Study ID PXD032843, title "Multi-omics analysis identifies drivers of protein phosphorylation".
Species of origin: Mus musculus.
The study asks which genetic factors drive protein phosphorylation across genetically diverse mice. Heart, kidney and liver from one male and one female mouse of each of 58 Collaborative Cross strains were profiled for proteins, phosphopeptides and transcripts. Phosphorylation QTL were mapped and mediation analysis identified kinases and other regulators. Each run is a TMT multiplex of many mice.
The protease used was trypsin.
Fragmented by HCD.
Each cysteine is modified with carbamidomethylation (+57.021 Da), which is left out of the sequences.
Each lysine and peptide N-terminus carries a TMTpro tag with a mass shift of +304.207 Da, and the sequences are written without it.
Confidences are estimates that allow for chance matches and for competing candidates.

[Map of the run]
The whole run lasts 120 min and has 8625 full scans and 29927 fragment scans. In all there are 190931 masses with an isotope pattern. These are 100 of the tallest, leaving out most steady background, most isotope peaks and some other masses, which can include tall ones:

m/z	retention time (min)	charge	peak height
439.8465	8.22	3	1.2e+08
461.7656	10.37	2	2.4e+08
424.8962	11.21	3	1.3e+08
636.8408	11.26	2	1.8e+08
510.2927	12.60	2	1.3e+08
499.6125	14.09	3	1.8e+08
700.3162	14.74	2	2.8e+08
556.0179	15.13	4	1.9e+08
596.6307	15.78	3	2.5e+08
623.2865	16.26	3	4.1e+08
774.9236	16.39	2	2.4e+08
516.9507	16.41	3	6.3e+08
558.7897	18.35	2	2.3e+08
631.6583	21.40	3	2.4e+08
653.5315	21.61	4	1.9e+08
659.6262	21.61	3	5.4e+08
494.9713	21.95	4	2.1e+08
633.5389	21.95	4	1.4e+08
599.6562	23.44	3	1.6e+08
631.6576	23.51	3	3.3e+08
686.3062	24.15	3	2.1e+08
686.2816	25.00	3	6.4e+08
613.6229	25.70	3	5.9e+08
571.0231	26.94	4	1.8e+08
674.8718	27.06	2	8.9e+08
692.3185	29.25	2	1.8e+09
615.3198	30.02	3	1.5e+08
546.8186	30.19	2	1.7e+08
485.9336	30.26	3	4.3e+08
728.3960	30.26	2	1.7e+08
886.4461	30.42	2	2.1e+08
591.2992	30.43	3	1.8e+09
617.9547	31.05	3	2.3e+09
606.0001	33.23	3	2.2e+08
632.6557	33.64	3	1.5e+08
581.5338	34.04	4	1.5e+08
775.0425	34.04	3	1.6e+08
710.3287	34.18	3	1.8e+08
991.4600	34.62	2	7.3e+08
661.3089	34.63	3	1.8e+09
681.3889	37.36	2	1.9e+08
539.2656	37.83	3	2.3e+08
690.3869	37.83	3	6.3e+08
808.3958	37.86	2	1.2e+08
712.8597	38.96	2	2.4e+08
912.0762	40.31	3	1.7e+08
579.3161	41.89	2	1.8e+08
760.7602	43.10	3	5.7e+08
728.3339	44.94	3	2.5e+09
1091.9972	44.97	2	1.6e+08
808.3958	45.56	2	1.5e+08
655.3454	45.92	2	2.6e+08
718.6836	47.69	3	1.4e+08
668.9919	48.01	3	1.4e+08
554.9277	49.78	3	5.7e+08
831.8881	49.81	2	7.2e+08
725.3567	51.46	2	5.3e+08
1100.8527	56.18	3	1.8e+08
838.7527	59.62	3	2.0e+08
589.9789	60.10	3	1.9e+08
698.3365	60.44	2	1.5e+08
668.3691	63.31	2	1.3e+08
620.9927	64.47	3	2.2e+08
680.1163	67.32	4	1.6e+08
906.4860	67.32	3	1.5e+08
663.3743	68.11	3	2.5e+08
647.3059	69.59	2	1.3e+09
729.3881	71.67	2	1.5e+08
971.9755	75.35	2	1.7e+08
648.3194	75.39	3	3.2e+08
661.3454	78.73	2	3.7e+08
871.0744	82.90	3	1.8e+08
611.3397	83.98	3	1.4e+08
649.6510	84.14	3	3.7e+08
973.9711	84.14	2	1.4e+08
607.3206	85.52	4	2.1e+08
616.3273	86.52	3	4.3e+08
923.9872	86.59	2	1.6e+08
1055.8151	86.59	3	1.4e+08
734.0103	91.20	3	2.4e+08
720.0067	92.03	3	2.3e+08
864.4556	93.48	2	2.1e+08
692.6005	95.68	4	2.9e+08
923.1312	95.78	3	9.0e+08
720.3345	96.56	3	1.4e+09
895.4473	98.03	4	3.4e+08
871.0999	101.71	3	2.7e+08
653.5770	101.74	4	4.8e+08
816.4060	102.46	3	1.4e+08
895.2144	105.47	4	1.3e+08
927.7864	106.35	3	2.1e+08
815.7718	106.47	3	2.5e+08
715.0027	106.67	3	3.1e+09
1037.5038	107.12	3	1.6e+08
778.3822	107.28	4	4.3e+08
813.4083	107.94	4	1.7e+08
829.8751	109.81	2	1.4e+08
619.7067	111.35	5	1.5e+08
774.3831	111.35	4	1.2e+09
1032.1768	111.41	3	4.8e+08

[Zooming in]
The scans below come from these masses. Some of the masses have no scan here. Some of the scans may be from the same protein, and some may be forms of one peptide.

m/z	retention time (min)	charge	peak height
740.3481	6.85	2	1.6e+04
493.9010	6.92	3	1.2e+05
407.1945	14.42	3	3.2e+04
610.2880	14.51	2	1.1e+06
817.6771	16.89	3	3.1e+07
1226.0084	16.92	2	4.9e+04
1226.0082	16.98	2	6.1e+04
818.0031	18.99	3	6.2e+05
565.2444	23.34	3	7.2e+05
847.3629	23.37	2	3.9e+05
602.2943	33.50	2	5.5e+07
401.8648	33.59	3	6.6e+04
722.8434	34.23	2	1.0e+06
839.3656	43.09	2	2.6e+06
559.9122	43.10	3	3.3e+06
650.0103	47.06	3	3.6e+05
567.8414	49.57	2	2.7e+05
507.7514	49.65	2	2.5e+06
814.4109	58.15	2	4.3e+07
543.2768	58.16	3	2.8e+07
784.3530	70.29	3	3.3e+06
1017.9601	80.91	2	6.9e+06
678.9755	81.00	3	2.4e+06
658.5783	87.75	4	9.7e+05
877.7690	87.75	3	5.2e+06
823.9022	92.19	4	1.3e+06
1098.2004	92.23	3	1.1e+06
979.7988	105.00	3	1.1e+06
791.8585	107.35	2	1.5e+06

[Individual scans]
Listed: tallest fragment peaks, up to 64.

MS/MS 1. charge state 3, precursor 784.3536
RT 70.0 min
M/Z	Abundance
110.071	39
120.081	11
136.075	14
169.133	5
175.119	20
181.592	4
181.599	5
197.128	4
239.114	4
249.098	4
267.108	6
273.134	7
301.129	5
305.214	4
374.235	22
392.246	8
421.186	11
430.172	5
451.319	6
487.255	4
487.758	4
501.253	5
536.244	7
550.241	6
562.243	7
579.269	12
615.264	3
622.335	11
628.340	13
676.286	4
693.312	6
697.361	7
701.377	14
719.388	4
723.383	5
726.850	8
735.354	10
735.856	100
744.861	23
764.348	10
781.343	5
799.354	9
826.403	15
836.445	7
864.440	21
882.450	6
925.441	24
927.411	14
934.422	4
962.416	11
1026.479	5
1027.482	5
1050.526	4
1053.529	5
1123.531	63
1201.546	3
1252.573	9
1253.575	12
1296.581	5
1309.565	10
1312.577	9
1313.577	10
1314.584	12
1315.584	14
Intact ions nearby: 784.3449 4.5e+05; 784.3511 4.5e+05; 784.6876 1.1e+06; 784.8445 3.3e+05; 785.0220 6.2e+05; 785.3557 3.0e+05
Interpreted peaks: 110.071 H immonium, 120.081 F immonium, 136.075 Y immonium, 175.119 y1, 305.214 tag ion, 430.172 int. EYH, 501.253 b6-98^2, 550.241 b6^2, 562.243 y4-17, 579.269 y4, 676.286 y5-17, 693.312 y5, 701.377 b4-98, 764.348 y6, 781.343 b4-18, 799.354 b4, 864.440 b5-98, 927.411 y7, 934.422 a5, 962.416 b5, 1026.479 y8, 1027.482 y8+i, 1123.531 y9, 1252.573 y10, 1253.575 y10+i
Call: S[Phospho]PTEYHEPVYANPFCR
Confidence: more likely than not
Close rivals: SPT[Phospho]EYHEPVYANPFCR (less likely)
Protein: Palmdelphin (Palmd, Q9JHU2)

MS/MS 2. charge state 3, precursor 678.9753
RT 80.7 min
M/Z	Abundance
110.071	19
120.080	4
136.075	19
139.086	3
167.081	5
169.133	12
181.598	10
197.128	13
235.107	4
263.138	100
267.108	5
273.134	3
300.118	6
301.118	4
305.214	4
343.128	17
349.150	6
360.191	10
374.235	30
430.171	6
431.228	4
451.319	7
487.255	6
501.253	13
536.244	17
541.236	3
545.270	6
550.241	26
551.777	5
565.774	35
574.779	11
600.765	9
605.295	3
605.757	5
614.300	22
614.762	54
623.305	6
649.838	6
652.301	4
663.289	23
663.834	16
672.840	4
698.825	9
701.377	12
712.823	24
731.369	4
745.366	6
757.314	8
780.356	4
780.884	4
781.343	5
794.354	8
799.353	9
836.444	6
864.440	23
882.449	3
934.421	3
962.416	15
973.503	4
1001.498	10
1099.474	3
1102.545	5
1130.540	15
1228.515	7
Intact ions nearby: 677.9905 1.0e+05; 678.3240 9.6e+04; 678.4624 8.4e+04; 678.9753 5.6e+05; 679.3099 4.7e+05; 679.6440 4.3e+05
Interpreted peaks: 110.071 H immonium, 120.080 F immonium, 136.075 Y immonium, 169.133 int. PV-28, 197.128 int. PV, 235.107 int. YA, 263.138 y2, 267.108 int. HE, 305.214 tag ion, 349.150 int. YAN, 360.191 int. PVY, 430.171 int. EYH, 431.228 int. PVYA, 501.253 b6-98^2, 541.236 b6-18^2, 545.270 int. PVYAN, 550.241 b6^2, 565.774 b7-98^2, 605.757 b7-18^2, 614.300 b8-98^2, 614.762 b7^2, 652.301 b3-18, 663.289 b8^2, 663.834 b9-98^2, 701.377 b4-98, 712.823 b9^2, 745.366 b10-98^2, 757.314 int. PTEYHE, 780.884 b11-98^2, 781.343 b4-18, 794.354 b10^2, 799.353 b4, 864.440 b5-98, 934.421 a5, 962.416 b5, 1001.498 b6-98, 1099.474 b6, 1130.540 b7-98, 1228.515 b7
Call: S[Phospho]PTEYHEPVYANPF
Confidence: almost certain
Close rivals: n/a
Protein: Palmdelphin (Palmd, Q9JHU2)

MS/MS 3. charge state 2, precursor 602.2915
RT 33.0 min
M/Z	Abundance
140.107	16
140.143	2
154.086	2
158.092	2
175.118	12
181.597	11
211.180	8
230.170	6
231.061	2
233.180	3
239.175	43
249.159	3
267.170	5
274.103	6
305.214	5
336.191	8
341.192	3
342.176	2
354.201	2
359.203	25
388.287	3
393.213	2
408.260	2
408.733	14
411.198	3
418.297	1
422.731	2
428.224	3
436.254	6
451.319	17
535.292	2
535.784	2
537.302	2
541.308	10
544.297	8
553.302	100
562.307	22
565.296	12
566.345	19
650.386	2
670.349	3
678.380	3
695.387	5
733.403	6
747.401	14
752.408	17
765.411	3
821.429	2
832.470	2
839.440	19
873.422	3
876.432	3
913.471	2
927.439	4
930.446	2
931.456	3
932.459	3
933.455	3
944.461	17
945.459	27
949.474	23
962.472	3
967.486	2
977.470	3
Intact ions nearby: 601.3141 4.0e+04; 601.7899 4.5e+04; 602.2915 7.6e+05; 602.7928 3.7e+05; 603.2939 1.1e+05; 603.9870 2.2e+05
Interpreted peaks: 158.092 y1-17, 175.118 y1, 305.214 tag ion, 341.192 y3-18, 342.176 y3-17, 359.203 y3, 408.260 a1, 428.224 y4-98, 436.254 b1, 537.302 a2, 541.308 y5-98, 553.302 precursor-98^2, 565.296 b2, 650.386 a3, 670.349 y6-98, 678.380 b3, 747.401 b4-98
Call: MELS[Phospho]PSR
Confidence: almost certain
Close rivals: n/a
Protein: Palmdelphin (Palmd, Q9JHU2)

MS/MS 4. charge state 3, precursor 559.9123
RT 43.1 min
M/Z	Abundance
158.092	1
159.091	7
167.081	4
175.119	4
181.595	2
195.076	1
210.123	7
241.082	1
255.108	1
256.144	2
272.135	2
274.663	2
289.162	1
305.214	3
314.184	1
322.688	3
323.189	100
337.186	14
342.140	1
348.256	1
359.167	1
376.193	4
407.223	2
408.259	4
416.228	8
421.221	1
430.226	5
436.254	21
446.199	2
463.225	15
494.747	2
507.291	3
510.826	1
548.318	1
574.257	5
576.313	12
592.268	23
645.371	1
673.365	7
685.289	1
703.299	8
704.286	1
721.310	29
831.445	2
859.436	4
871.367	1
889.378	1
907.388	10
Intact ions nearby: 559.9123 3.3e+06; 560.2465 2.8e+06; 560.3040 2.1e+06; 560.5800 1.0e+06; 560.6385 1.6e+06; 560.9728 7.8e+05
Interpreted peaks: 158.092 y1-17, 159.091 W immonium, 175.119 y1, 272.135 y2-17, 289.162 y2, 305.214 tag ion, 359.167 y3-17, 376.193 y3, 408.259 a1, 436.254 b1, 446.199 y4-17, 463.225 y4, 507.291 b2, 574.257 y5-18, 576.313 b3-98, 592.268 y5, 673.365 b4-98, 703.299 y6-18, 704.286 y6-17, 721.310 y6, 889.378 y7-18, 907.388 y7
Call: MAS[Phospho]PWEESSNR
Confidence: almost certain
Close rivals: n/a
Protein: Palmdelphin (Palmd, Q9JHU2)

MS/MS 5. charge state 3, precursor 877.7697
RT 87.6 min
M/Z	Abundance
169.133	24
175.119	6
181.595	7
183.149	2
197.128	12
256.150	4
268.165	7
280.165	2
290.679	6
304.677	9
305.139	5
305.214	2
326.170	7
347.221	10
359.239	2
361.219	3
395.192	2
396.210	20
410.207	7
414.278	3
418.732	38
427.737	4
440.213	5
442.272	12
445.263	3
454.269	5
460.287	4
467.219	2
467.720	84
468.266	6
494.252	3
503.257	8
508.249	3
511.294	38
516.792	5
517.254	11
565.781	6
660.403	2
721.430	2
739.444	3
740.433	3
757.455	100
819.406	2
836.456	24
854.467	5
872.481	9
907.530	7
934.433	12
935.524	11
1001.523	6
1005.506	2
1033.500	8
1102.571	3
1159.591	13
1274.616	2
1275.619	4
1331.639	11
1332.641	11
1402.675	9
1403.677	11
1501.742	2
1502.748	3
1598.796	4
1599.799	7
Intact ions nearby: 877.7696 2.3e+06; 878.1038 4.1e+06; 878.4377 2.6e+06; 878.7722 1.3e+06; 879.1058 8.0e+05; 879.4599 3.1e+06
Interpreted peaks: 169.133 int. VP-28, 175.119 y1, 197.128 int. VP, 256.150 b2-98^2, 268.165 int. PVA, 304.677 b3-98^2, 305.139 b2^2, 305.214 tag ion, 326.170 int. PLD, 359.239 y3, 361.219 b4-98^2, 410.207 b4^2, 414.278 a1, 418.732 b5-98^2, 427.737 y8-18^2, 440.213 int. PVAGD, 442.272 b1, 460.287 y4, 467.720 b5^2, 468.266 b6-98^2, 508.249 b6-18^2, 511.294 b2-98, 516.792 b7-98^2, 517.254 b6^2, 565.781 b7^2, 660.403 y6, 721.430 b4-98, 739.444 y7-18, 740.433 y7-17, 757.455 y7, 819.406 b4, 836.456 b5-98, 854.467 y8-18, 872.481 y8, 934.433 b5, 935.524 b6-98, 1001.523 y9, 1005.506 a6, 1033.500 b6, 1102.571 y10, 1159.591 y11, 1274.616 y12, 1275.619 y12+i, 1331.639 y13, 1332.641 y13+i, 1402.675 y14, 1403.677 y14+i, 1501.742 y15, 1502.748 y15+i, 1598.796 y16
Call: HS[Phospho]PLDVPVAGDGTEDPSLTALR
Confidence: almost certain
Close rivals: n/a
Protein: Palmdelphin (Palmd, Q9JHU2)

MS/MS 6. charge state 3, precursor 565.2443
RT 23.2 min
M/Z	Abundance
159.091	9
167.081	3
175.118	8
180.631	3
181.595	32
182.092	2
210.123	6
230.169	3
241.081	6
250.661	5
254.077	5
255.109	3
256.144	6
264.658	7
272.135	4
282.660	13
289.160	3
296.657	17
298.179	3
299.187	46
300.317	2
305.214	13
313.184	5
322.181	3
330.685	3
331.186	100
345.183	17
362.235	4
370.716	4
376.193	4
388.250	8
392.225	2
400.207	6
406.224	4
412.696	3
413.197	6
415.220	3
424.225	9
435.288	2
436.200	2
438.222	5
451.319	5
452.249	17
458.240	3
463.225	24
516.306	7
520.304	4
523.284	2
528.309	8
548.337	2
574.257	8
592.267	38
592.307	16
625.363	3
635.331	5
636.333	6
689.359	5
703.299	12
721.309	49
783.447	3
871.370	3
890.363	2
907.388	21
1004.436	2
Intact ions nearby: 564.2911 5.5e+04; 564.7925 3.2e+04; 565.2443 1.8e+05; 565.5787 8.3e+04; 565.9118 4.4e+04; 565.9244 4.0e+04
Relative to scan 4, the neutral mass is about 16.00 Da heavier. Recurring here: that scan's y1, y2, y3, y4, y5, y6 and y7. Moved by the same mass: scan 4's b1 to 452.249, b2 to 523.284.
Interpreted peaks: 159.091 W immonium, 175.118 y1, 272.135 y2-17, 289.160 y2, 305.214 tag ion, 376.193 y3, 452.249 b1, 463.225 y4, 523.284 b2, 574.257 y5-18, 592.267 y5, 592.307 b3-98, 689.359 b4-98, 703.299 y6-18, 721.309 y6, 890.363 y7-17, 907.388 y7, 1004.436 y8
Call: M[Oxidation]AS[Phospho]PWEESSNR
Confidence: almost certain
Close rivals: n/a
Protein: Palmdelphin (Palmd, Q9JHU2)

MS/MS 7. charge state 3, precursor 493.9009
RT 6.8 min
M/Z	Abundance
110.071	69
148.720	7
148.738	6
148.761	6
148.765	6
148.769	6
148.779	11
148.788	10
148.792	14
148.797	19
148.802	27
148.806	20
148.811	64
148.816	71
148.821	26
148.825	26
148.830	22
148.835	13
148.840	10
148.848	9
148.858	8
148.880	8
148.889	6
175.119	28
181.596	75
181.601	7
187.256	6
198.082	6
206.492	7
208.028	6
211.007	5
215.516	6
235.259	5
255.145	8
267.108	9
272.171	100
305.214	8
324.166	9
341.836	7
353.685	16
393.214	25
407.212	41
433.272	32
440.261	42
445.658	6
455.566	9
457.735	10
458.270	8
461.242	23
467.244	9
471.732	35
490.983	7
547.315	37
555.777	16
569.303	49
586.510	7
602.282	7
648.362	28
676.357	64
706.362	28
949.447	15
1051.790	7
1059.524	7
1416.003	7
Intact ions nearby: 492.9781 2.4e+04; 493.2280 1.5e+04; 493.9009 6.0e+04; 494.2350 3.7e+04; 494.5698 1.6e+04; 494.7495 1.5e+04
Interpreted peaks: 110.071 H immonium, 175.119 y1, 255.145 y2-17, 267.108 int. EH, 272.171 y2, 305.214 tag ion, 353.685 y6-98^2, 407.212 b4^2, 433.272 b1, 440.261 y4-98, 461.242 precursor-98^3, 471.732 b5^2, 547.315 b2, 555.777 b7-98^2, 569.303 y5-98, 648.362 a3, 676.357 b3, 706.362 y6-98, 949.447 y8-98
Call: QNEHEVS[Phospho]PR
Confidence: almost certain
Close rivals: n/a
Protein: Palmdelphin (Palmd, Q9JHU2)

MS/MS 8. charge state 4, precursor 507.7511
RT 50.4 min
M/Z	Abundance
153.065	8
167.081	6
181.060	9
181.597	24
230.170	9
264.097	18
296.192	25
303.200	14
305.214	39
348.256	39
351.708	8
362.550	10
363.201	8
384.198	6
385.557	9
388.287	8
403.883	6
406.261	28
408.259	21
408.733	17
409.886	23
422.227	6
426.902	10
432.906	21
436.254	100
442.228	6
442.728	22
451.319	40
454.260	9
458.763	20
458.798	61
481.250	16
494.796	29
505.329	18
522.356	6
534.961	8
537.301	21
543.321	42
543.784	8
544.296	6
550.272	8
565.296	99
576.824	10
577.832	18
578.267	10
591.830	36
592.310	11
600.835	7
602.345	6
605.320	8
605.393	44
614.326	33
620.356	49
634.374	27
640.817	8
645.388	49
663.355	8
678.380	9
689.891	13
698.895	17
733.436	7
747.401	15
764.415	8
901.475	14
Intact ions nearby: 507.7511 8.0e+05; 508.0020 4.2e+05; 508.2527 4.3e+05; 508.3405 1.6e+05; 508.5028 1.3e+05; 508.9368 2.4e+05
Relative to scan 3, this peptide measures about 824.41 Da heavier. The peaks in common include that scan's b1, b2 and b3.
Interpreted peaks: 303.200 y3^2, 305.214 tag ion, 408.259 a1, 436.254 b1, 451.319 y1, 494.796 y7-98^2, 537.301 a2, 543.321 y8-98^2, 543.784 y7^2, 544.296 b7-98^2, 565.296 b2, 592.310 y8^2, 605.393 y3, 678.380 b3, 747.401 b4-98
Call: MELS[Phospho]PSRAS[Phospho]PGK
Confidence: highly likely
Close rivals: n/a
Protein: Palmdelphin (Palmd, Q9JHU2)

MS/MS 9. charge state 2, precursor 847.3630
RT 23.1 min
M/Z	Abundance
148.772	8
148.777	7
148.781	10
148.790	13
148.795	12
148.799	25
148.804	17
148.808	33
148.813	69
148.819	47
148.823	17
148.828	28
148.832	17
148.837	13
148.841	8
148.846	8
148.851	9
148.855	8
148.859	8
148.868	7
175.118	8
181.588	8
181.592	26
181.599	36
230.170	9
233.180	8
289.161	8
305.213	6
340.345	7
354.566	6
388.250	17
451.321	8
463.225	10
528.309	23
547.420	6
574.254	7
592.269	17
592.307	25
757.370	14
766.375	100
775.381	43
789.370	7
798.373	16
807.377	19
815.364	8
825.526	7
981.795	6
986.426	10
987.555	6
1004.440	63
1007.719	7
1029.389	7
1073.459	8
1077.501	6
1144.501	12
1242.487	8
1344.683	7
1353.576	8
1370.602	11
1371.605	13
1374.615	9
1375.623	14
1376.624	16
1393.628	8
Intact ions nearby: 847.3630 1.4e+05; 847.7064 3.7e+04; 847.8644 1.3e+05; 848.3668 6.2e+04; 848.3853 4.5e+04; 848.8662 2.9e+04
The same neutral mass as scan 6, in a different charge state and at about the same time. The peaks in common include that scan's y1, y2, y4, y5 and y8.
Interpreted peaks: 175.118 y1, 289.161 y2, 305.213 tag ion, 463.225 y4, 574.254 y5-18, 592.269 y5, 592.307 b3-98, 798.373 precursor-98^2, 815.364 precursor-64^2, 986.426 y8-18, 1004.440 y8, 1073.459 y9-98, 1144.501 y10-98
Call: M[Oxidation]AS[Phospho]PWEESSNR
Confidence: almost certain
Close rivals: n/a
Protein: Palmdelphin (Palmd, Q9JHU2)

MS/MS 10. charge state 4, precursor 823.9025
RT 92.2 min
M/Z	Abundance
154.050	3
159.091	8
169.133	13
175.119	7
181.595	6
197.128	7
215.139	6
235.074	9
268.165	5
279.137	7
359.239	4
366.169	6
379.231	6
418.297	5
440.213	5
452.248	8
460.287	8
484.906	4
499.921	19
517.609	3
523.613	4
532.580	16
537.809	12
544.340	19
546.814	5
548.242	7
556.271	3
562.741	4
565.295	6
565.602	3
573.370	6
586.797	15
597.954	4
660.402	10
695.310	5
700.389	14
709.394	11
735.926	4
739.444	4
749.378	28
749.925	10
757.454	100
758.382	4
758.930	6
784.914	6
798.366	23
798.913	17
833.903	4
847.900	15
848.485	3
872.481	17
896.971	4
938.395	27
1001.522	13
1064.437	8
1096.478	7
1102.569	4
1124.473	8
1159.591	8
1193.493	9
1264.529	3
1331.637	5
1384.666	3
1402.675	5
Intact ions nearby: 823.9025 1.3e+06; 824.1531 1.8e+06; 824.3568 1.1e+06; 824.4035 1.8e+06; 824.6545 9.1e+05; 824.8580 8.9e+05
Against scan 5, the neutral mass is about 661.29 Da heavier. The peaks in common include scan 5's y6, y7, y8, y9, y10, y11, y13 and y14. Moved by the same mass, divided by the ion's charge: that scan's b5^2 to 798.366 (b11^2 here), b6^2 to 847.900 (b12^2 here).
Interpreted peaks: 169.133 int. VP-28, 175.119 y1, 197.128 int. VP, 215.139 int. LT, 268.165 int. PVA, 359.239 y3, 379.231 y7^2, 418.297 b1, 440.213 int. PVAGD, 460.287 y4, 532.580 b11^3, 544.340 b3-98, 565.602 b12^3, 573.370 y5, 586.797 b8-98^2, 597.954 b13^3, 660.402 y6, 739.444 y7-18, 749.378 b11-98^2, 757.454 y7, 798.366 b11^2, 798.913 b12-98^2, 847.900 b12^2, 872.481 y8, 896.971 b14-98^2, 1001.522 y9, 1102.569 y10, 1159.591 y11, 1331.637 y13, 1384.666 y14-18, 1402.675 y14
Call: LGS[Phospho]PARHS[Phospho]PLDVPVAGDGTEDPSLTALR
Confidence: almost certain
Close rivals: n/a
Protein: Palmdelphin (Palmd, Q9JHU2)

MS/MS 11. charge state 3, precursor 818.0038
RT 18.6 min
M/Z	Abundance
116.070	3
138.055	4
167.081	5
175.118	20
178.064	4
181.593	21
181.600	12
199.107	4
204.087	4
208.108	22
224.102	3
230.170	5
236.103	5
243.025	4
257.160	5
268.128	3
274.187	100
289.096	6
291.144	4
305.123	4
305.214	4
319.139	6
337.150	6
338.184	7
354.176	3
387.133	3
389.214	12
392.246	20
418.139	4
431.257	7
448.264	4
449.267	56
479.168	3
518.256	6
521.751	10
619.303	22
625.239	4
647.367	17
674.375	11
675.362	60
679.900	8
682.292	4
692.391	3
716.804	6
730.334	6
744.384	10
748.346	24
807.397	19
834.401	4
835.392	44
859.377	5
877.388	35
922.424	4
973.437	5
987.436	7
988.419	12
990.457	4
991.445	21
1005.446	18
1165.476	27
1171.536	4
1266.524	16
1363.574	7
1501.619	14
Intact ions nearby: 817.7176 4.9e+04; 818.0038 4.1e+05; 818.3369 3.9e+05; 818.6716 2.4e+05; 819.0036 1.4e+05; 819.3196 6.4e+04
Interpreted peaks: 175.118 y1, 199.107 int. PT, 257.160 y2-17, 274.187 y2, 289.096 int. CQ, 305.214 tag ion, 387.133 int. PQ[Deamidated]C, 389.214 y3, 392.246 b1, 418.139 int. CQE, 431.257 b2-18, 449.267 b2, 518.256 y4, 619.303 y5, 647.367 a4, 675.362 b4, 682.292 y11^2, 716.804 y12-18^2, 730.334 y6-18, 748.346 y6, 807.397 a5, 835.392 b5, 859.377 y7-18, 877.388 y7, 987.436 y8-18, 988.419 y8-17, 991.445 b7-98, 1005.446 y8, 1165.476 y9, 1266.524 y10, 1363.574 y11
Call: SGPQ[Deamidated]CS[Phospho]SPTCQEETEDVR
Confidence: highly likely
Close rivals: SGPQCSS[Phospho]PTCQEETEDVR selected as M+1 (less likely)
Protein: Palmdelphin (Palmd, Q9JHU2)

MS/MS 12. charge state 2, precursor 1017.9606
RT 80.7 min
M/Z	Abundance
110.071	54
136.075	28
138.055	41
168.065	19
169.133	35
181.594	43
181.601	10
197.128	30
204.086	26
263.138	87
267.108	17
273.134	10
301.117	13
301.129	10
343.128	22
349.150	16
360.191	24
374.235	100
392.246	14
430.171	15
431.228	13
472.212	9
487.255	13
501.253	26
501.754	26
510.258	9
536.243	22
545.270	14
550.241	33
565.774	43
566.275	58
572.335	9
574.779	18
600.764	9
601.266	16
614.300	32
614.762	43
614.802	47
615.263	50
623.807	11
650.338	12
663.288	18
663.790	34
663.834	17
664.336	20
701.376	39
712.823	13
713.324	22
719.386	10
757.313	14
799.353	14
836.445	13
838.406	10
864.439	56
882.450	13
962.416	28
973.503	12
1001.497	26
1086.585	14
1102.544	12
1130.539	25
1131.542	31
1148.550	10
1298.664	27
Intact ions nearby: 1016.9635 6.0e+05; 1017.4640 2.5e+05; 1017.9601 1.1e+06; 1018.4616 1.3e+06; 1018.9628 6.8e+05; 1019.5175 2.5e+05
Same neutral mass as scan 2, in a different charge state and at about the same time. The peaks in common include that scan's b4, b5, b7^2, b8^2, b9^2 and y2.
Interpreted peaks: 110.071 H immonium, 136.075 Y immonium, 263.138 y2, 349.150 int. YAN, 360.191 int. PVY, 430.171 int. EYH, 431.228 int. PVYA, 472.212 b1, 545.270 int. PVYAN, 565.774 b7-98^2, 566.275 b7-98^2+i, 572.335 b3-98, 614.300 b8-98^2, 614.762 b7^2, 614.802 b8-98^2+i, 615.263 b7^2+i, 663.288 b8^2, 663.834 b9-98^2, 664.336 b9-98^2+i, 701.376 b4-98, 712.823 b9^2, 713.324 b9^2+i, 757.313 int. PTEYHE, 799.353 b4, 864.439 b5-98, 962.416 b5, 1001.497 b6-98, 1130.539 b7-98, 1131.542 b7-98+i
Call: S[Phospho]PTEYHEPVYANPF
Confidence: almost certain
Close rivals: n/a
Protein: Palmdelphin (Palmd, Q9JHU2)

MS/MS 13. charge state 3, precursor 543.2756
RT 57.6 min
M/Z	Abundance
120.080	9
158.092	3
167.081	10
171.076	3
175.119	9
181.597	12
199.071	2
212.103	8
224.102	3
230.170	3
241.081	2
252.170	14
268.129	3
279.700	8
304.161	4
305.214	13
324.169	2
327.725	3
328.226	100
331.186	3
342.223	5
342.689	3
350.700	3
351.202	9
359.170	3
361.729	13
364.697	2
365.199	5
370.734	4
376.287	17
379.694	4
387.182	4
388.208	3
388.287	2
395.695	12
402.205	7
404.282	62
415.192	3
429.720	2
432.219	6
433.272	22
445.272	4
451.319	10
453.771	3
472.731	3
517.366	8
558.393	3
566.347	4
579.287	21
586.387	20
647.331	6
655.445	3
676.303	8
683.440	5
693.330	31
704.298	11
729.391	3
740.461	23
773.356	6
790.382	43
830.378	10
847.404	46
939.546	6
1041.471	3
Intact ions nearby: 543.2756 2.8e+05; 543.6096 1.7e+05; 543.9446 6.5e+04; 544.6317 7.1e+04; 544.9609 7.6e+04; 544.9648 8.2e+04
Interpreted peaks: 120.080 F immonium, 158.092 y1-17, 175.119 y1, 212.103 int. PN, 304.161 y2, 305.214 tag ion, 359.170 int. PNF, 376.287 a1, 387.182 y6-17^2, 395.695 y6^2, 404.282 b1, 415.192 y3-17, 432.219 y3, 472.731 y8^2, 517.366 b2, 579.287 y4, 586.387 b3-98, 676.303 y5-17, 683.440 b4-98, 693.330 y5, 740.461 b5-98, 773.356 y6-17, 790.382 y6, 830.378 y7-17, 847.404 y7
Call: VIS[Phospho]PGPNFQER
Confidence: almost certain
Close rivals: n/a
Protein: Palmdelphin (Palmd, Q9JHU2)

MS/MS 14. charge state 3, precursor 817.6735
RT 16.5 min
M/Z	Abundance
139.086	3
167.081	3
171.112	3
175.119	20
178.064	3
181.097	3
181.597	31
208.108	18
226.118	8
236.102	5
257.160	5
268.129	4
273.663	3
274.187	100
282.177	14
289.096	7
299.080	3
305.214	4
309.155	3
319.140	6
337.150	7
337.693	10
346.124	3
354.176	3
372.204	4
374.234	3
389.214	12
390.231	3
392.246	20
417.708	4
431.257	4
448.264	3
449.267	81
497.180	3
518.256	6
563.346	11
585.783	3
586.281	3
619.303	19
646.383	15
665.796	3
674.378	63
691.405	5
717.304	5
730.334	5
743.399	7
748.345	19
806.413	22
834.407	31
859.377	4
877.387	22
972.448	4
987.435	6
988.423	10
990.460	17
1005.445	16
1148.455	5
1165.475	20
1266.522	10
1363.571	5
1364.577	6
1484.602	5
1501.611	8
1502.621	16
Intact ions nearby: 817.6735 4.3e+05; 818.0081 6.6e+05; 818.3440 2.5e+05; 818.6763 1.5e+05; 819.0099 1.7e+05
Relative to scan 11, the neutral mass is about 0.99 Da lighter. The peaks in common include that scan's y4, y5, y6, y7, y8, y9, y10 and y11. Shifted by that mass: scan 11's b4 to 674.378, b5 to 834.407.
Interpreted peaks: 175.119 y1, 226.118 int. PQ, 257.160 y2-17, 274.187 y2, 289.096 int. QC, 305.214 tag ion, 346.124 int. TED, 389.214 y3, 392.246 b1, 431.257 b2-18, 449.267 b2, 518.256 y4, 619.303 y5, 646.383 a4, 674.378 b4, 730.334 y6-18, 748.345 y6, 806.413 a5, 834.407 b5, 859.377 y7-18, 877.387 y7, 987.435 y8-18, 988.423 y8-17, 990.460 b7-98, 1005.445 y8, 1148.455 y9-17, 1165.475 y9, 1266.522 y10, 1363.571 y11, 1364.577 y11+i
Call: SGPQCSS[Phospho]PTCQEETEDVR
Confidence: highly likely
Close rivals: SGPQCS[Phospho]SPTCQEETEDVR (less likely)
Protein: Palmdelphin (Palmd, Q9JHU2)

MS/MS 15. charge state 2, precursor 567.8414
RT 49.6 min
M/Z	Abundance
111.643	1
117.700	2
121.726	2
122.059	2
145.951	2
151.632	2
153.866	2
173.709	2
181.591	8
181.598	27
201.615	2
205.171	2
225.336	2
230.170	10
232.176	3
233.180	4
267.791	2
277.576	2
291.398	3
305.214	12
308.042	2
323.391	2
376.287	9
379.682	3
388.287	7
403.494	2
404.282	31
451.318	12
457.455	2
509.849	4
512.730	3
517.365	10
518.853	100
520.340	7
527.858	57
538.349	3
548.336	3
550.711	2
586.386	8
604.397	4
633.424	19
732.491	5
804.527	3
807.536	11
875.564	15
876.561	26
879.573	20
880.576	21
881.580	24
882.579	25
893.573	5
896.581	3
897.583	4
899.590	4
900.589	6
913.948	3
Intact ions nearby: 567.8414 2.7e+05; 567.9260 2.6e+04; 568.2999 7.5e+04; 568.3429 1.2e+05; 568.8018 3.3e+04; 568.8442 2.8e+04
Interpreted peaks: no ion series assigned
Call: not identified

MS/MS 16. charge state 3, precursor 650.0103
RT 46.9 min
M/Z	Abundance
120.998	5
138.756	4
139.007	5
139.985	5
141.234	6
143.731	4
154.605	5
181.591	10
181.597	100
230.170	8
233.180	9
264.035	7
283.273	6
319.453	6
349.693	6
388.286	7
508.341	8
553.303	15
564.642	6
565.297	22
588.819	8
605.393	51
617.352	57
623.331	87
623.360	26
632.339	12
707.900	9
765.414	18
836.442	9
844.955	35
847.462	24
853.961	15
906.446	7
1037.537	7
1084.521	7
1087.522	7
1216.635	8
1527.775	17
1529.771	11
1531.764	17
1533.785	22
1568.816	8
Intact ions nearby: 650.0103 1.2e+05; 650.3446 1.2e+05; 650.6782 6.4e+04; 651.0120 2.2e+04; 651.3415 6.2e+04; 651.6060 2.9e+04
Interpreted peaks: 508.341 y2, 553.303 b7^2, 565.297 b2, 588.819 b8^2, 605.393 y3, 617.352 precursor-98^3, 623.331 b9-98^2, 707.900 y11-98^2, 765.414 b4
Call: MELSPSRAS[Phospho]PGK
Confidence: almost certain
Close rivals: n/a
Protein: Palmdelphin (Palmd, Q9JHU2)

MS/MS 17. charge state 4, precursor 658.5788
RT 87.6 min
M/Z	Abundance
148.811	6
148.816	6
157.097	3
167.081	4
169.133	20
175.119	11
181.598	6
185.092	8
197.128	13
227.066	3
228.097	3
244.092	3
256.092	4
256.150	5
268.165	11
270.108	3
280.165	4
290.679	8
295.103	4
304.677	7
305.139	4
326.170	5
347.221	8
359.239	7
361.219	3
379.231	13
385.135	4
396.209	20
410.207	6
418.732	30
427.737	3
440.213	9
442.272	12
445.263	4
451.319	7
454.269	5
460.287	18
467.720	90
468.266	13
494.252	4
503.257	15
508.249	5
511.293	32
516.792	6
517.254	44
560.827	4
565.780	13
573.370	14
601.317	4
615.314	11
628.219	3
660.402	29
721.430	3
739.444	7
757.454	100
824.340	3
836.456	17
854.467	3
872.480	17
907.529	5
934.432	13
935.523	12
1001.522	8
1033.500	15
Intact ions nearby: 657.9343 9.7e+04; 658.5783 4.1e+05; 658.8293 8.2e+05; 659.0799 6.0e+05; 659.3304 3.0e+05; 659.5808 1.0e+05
The same neutral mass as scan 5, in a different charge state and at about the same time. Shared peaks include that scan's b7^2, y1, y3, y4, y6, y7, y8 and y9.
Interpreted peaks: 157.097 int. PS-28, 167.081 int. PS-18, 169.133 int. VP-28, 175.119 y1, 185.092 int. PS, 197.128 int. VP, 244.092 int. AGD, 256.150 b2-98^2, 268.165 int. PVA, 304.677 b3-98^2, 305.139 b2^2, 326.170 int. PLD, 359.239 y3, 361.219 b4-98^2, 379.231 y7^2, 410.207 b4^2, 418.732 b5-98^2, 427.737 y8-18^2, 440.213 int. PVAGD, 442.272 b1, 460.287 y4, 467.720 b5^2, 468.266 b6-98^2, 508.249 b6-18^2, 511.293 b2-98, 516.792 b7-98^2, 517.254 b6^2, 565.780 b7^2, 573.370 y5, 615.314 b8^2, 660.402 y6, 721.430 b4-98, 739.444 y7-18, 757.454 y7, 836.456 b5-98, 854.467 y8-18, 872.480 y8, 934.432 b5, 935.523 b6-98, 1001.522 y9, 1033.500 b6
Call: HS[Phospho]PLDVPVAGDGTEDPSLTALR
Confidence: almost certain
Close rivals: n/a
Protein: Palmdelphin (Palmd, Q9JHU2)

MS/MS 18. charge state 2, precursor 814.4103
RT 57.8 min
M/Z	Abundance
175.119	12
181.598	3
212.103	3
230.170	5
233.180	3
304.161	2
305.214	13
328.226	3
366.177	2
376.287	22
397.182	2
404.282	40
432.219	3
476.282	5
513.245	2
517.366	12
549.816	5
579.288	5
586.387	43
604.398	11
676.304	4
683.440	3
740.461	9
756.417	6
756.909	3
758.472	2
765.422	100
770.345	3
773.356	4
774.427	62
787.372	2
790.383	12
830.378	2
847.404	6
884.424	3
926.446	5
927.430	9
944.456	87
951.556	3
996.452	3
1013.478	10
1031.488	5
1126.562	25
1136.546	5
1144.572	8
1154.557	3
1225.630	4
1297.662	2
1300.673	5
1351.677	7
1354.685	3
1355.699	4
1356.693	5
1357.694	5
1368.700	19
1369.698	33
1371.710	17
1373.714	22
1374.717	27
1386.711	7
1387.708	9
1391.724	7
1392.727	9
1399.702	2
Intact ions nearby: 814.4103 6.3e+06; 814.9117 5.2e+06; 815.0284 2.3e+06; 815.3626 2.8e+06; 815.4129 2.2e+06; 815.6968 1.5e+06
The same neutral mass as scan 13, in a different charge state and at about the same time. Recurring here: that scan's b1, b2, y1, y2, y3, y4, y6 and y7.
Interpreted peaks: 175.119 y1, 212.103 int. PN, 304.161 y2, 305.214 tag ion, 366.177 int. PGPN, 376.287 a1, 404.282 b1, 432.219 y3, 513.245 int. PGPNF, 517.366 b2, 579.288 y4, 586.387 b3-98, 676.304 y5-17, 683.440 b4-98, 740.461 b5-98, 765.422 precursor-98^2, 773.356 y6-17, 790.383 y6, 830.378 y7-17, 847.404 y7, 926.446 y8-18, 927.430 y8-17, 944.456 y8, 951.556 b7-98, 1013.478 y9-98, 1126.562 y10-98
Call: VIS[Phospho]PGPNFQER
Confidence: almost certain
Close rivals: n/a
Protein: Palmdelphin (Palmd, Q9JHU2)

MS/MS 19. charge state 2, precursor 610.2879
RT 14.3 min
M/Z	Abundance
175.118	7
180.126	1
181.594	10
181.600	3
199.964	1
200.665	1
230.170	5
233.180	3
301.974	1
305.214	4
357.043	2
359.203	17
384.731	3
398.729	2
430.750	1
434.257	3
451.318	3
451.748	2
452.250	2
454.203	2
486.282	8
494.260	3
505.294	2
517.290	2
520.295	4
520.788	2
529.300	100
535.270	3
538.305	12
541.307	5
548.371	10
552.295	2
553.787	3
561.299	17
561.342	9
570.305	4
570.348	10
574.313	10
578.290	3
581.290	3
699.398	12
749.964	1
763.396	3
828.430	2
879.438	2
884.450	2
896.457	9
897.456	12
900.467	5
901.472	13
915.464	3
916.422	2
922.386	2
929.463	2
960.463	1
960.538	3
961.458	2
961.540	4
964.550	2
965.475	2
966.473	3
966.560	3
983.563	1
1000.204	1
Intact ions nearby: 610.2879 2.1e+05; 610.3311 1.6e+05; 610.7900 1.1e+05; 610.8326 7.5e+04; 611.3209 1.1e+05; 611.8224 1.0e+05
Compared with scan 3, the neutral mass is about 15.99 Da heavier. Shared peaks include that scan's y1 and y3. Moved by the same mass: that scan's b1 to 452.250, b2 to 581.290.
Interpreted peaks: 175.118 y1, 305.214 tag ion, 359.203 y3, 452.250 b1, 517.290 b2-64, 541.307 y5-98, 561.299 precursor-98^2, 578.290 precursor-64^2, 581.290 b2, 763.396 b4-98
Call: M[Oxidation]ELS[Phospho]PSR
Confidence: highly likely
Close rivals: n/a
Protein: Palmdelphin (Palmd, Q9JHU2)

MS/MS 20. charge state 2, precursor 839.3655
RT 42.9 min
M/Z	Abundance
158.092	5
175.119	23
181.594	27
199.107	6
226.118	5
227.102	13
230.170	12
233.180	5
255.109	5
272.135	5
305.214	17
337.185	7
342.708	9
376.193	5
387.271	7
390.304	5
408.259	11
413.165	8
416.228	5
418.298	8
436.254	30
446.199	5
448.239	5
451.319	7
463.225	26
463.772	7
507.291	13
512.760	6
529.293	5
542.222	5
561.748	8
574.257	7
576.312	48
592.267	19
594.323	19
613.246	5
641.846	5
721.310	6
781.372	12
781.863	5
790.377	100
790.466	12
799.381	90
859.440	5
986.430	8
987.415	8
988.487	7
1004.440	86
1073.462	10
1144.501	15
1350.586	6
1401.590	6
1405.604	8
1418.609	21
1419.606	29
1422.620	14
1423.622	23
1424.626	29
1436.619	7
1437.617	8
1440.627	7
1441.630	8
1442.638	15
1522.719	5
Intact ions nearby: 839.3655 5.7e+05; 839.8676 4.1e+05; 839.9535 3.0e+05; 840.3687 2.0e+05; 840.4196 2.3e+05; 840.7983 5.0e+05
The same neutral mass as scan 4, in a different charge state and at about the same time. Recurring here: scan 4's b1, b2, y1, y3, y4, y5 and y6.
Interpreted peaks: 158.092 y1-17, 175.119 y1, 272.135 y2-17, 305.214 tag ion, 376.193 y3, 408.259 a1, 436.254 b1, 446.199 y4-17, 463.225 y4, 507.291 b2, 542.222 int. PWEE, 574.257 y5-18, 576.312 b3-98, 592.267 y5, 721.310 y6, 790.377 precursor-98^2, 859.440 b5-98, 986.430 y8-18, 987.415 y8-17, 988.487 b6-98, 1004.440 y8, 1073.462 y9-98, 1144.501 y10-98
Call: MAS[Phospho]PWEESSNR
Confidence: almost certain
Close rivals: n/a
Protein: Palmdelphin (Palmd, Q9JHU2)

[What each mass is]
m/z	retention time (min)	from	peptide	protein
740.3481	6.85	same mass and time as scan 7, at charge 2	QNEHEVS[Phospho]PR	Palmd
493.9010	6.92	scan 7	QNEHEVS[Phospho]PR	Palmd
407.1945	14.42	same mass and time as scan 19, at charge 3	M[Oxidation]ELS[Phospho]PSR	Palmd
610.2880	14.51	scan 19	M[Oxidation]ELS[Phospho]PSR	Palmd
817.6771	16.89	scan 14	SGPQCSS[Phospho]PTCQEETEDVR (site uncertain)	Palmd
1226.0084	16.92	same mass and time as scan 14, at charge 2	SGPQCSS[Phospho]PTCQEETEDVR (site uncertain)	Palmd
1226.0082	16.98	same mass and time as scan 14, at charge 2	SGPQCSS[Phospho]PTCQEETEDVR (site uncertain)	Palmd
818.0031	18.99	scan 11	SGPQ[Deamidated]CS[Phospho]SPTCQEETEDVR (modification uncertain)	Palmd
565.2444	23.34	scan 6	M[Oxidation]AS[Phospho]PWEESSNR	Palmd
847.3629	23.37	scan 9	M[Oxidation]AS[Phospho]PWEESSNR	Palmd
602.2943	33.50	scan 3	MELS[Phospho]PSR	Palmd
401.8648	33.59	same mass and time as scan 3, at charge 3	MELS[Phospho]PSR	Palmd
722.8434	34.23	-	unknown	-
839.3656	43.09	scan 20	MAS[Phospho]PWEESSNR	Palmd
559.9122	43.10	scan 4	MAS[Phospho]PWEESSNR	Palmd
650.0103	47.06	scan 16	MELSPSRAS[Phospho]PGK	Palmd
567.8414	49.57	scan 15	unknown	-
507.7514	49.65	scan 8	MELS[Phospho]PSRAS[Phospho]PGK	Palmd
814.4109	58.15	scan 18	VIS[Phospho]PGPNFQER	Palmd
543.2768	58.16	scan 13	VIS[Phospho]PGPNFQER	Palmd
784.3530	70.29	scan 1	S[Phospho]PTEYHEPVYANPFCR (site uncertain)	Palmd
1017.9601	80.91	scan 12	S[Phospho]PTEYHEPVYANPF	Palmd
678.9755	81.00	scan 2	S[Phospho]PTEYHEPVYANPF	Palmd
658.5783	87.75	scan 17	HS[Phospho]PLDVPVAGDGTEDPSLTALR	Palmd
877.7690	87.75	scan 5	HS[Phospho]PLDVPVAGDGTEDPSLTALR	Palmd
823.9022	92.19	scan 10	LGS[Phospho]PARHS[Phospho]PLDVPVAGDGTEDPSLTALR	Palmd
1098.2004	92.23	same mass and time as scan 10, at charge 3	LGS[Phospho]PARHS[Phospho]PLDVPVAGDGTEDPSLTALR	Palmd
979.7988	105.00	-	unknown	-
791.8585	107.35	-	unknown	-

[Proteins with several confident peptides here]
- Scans 1, 2, 3, 4, 5, 6, 7, 8, 9, 10, 11, 12, 13, 14, 16, 17, 18, 19 and 20: 10 peptides of Palmdelphin (Palmd, Q9JHU2). These scans cover residues 252-267, 276-286, 347-396 and 513-540 of its 551 residues.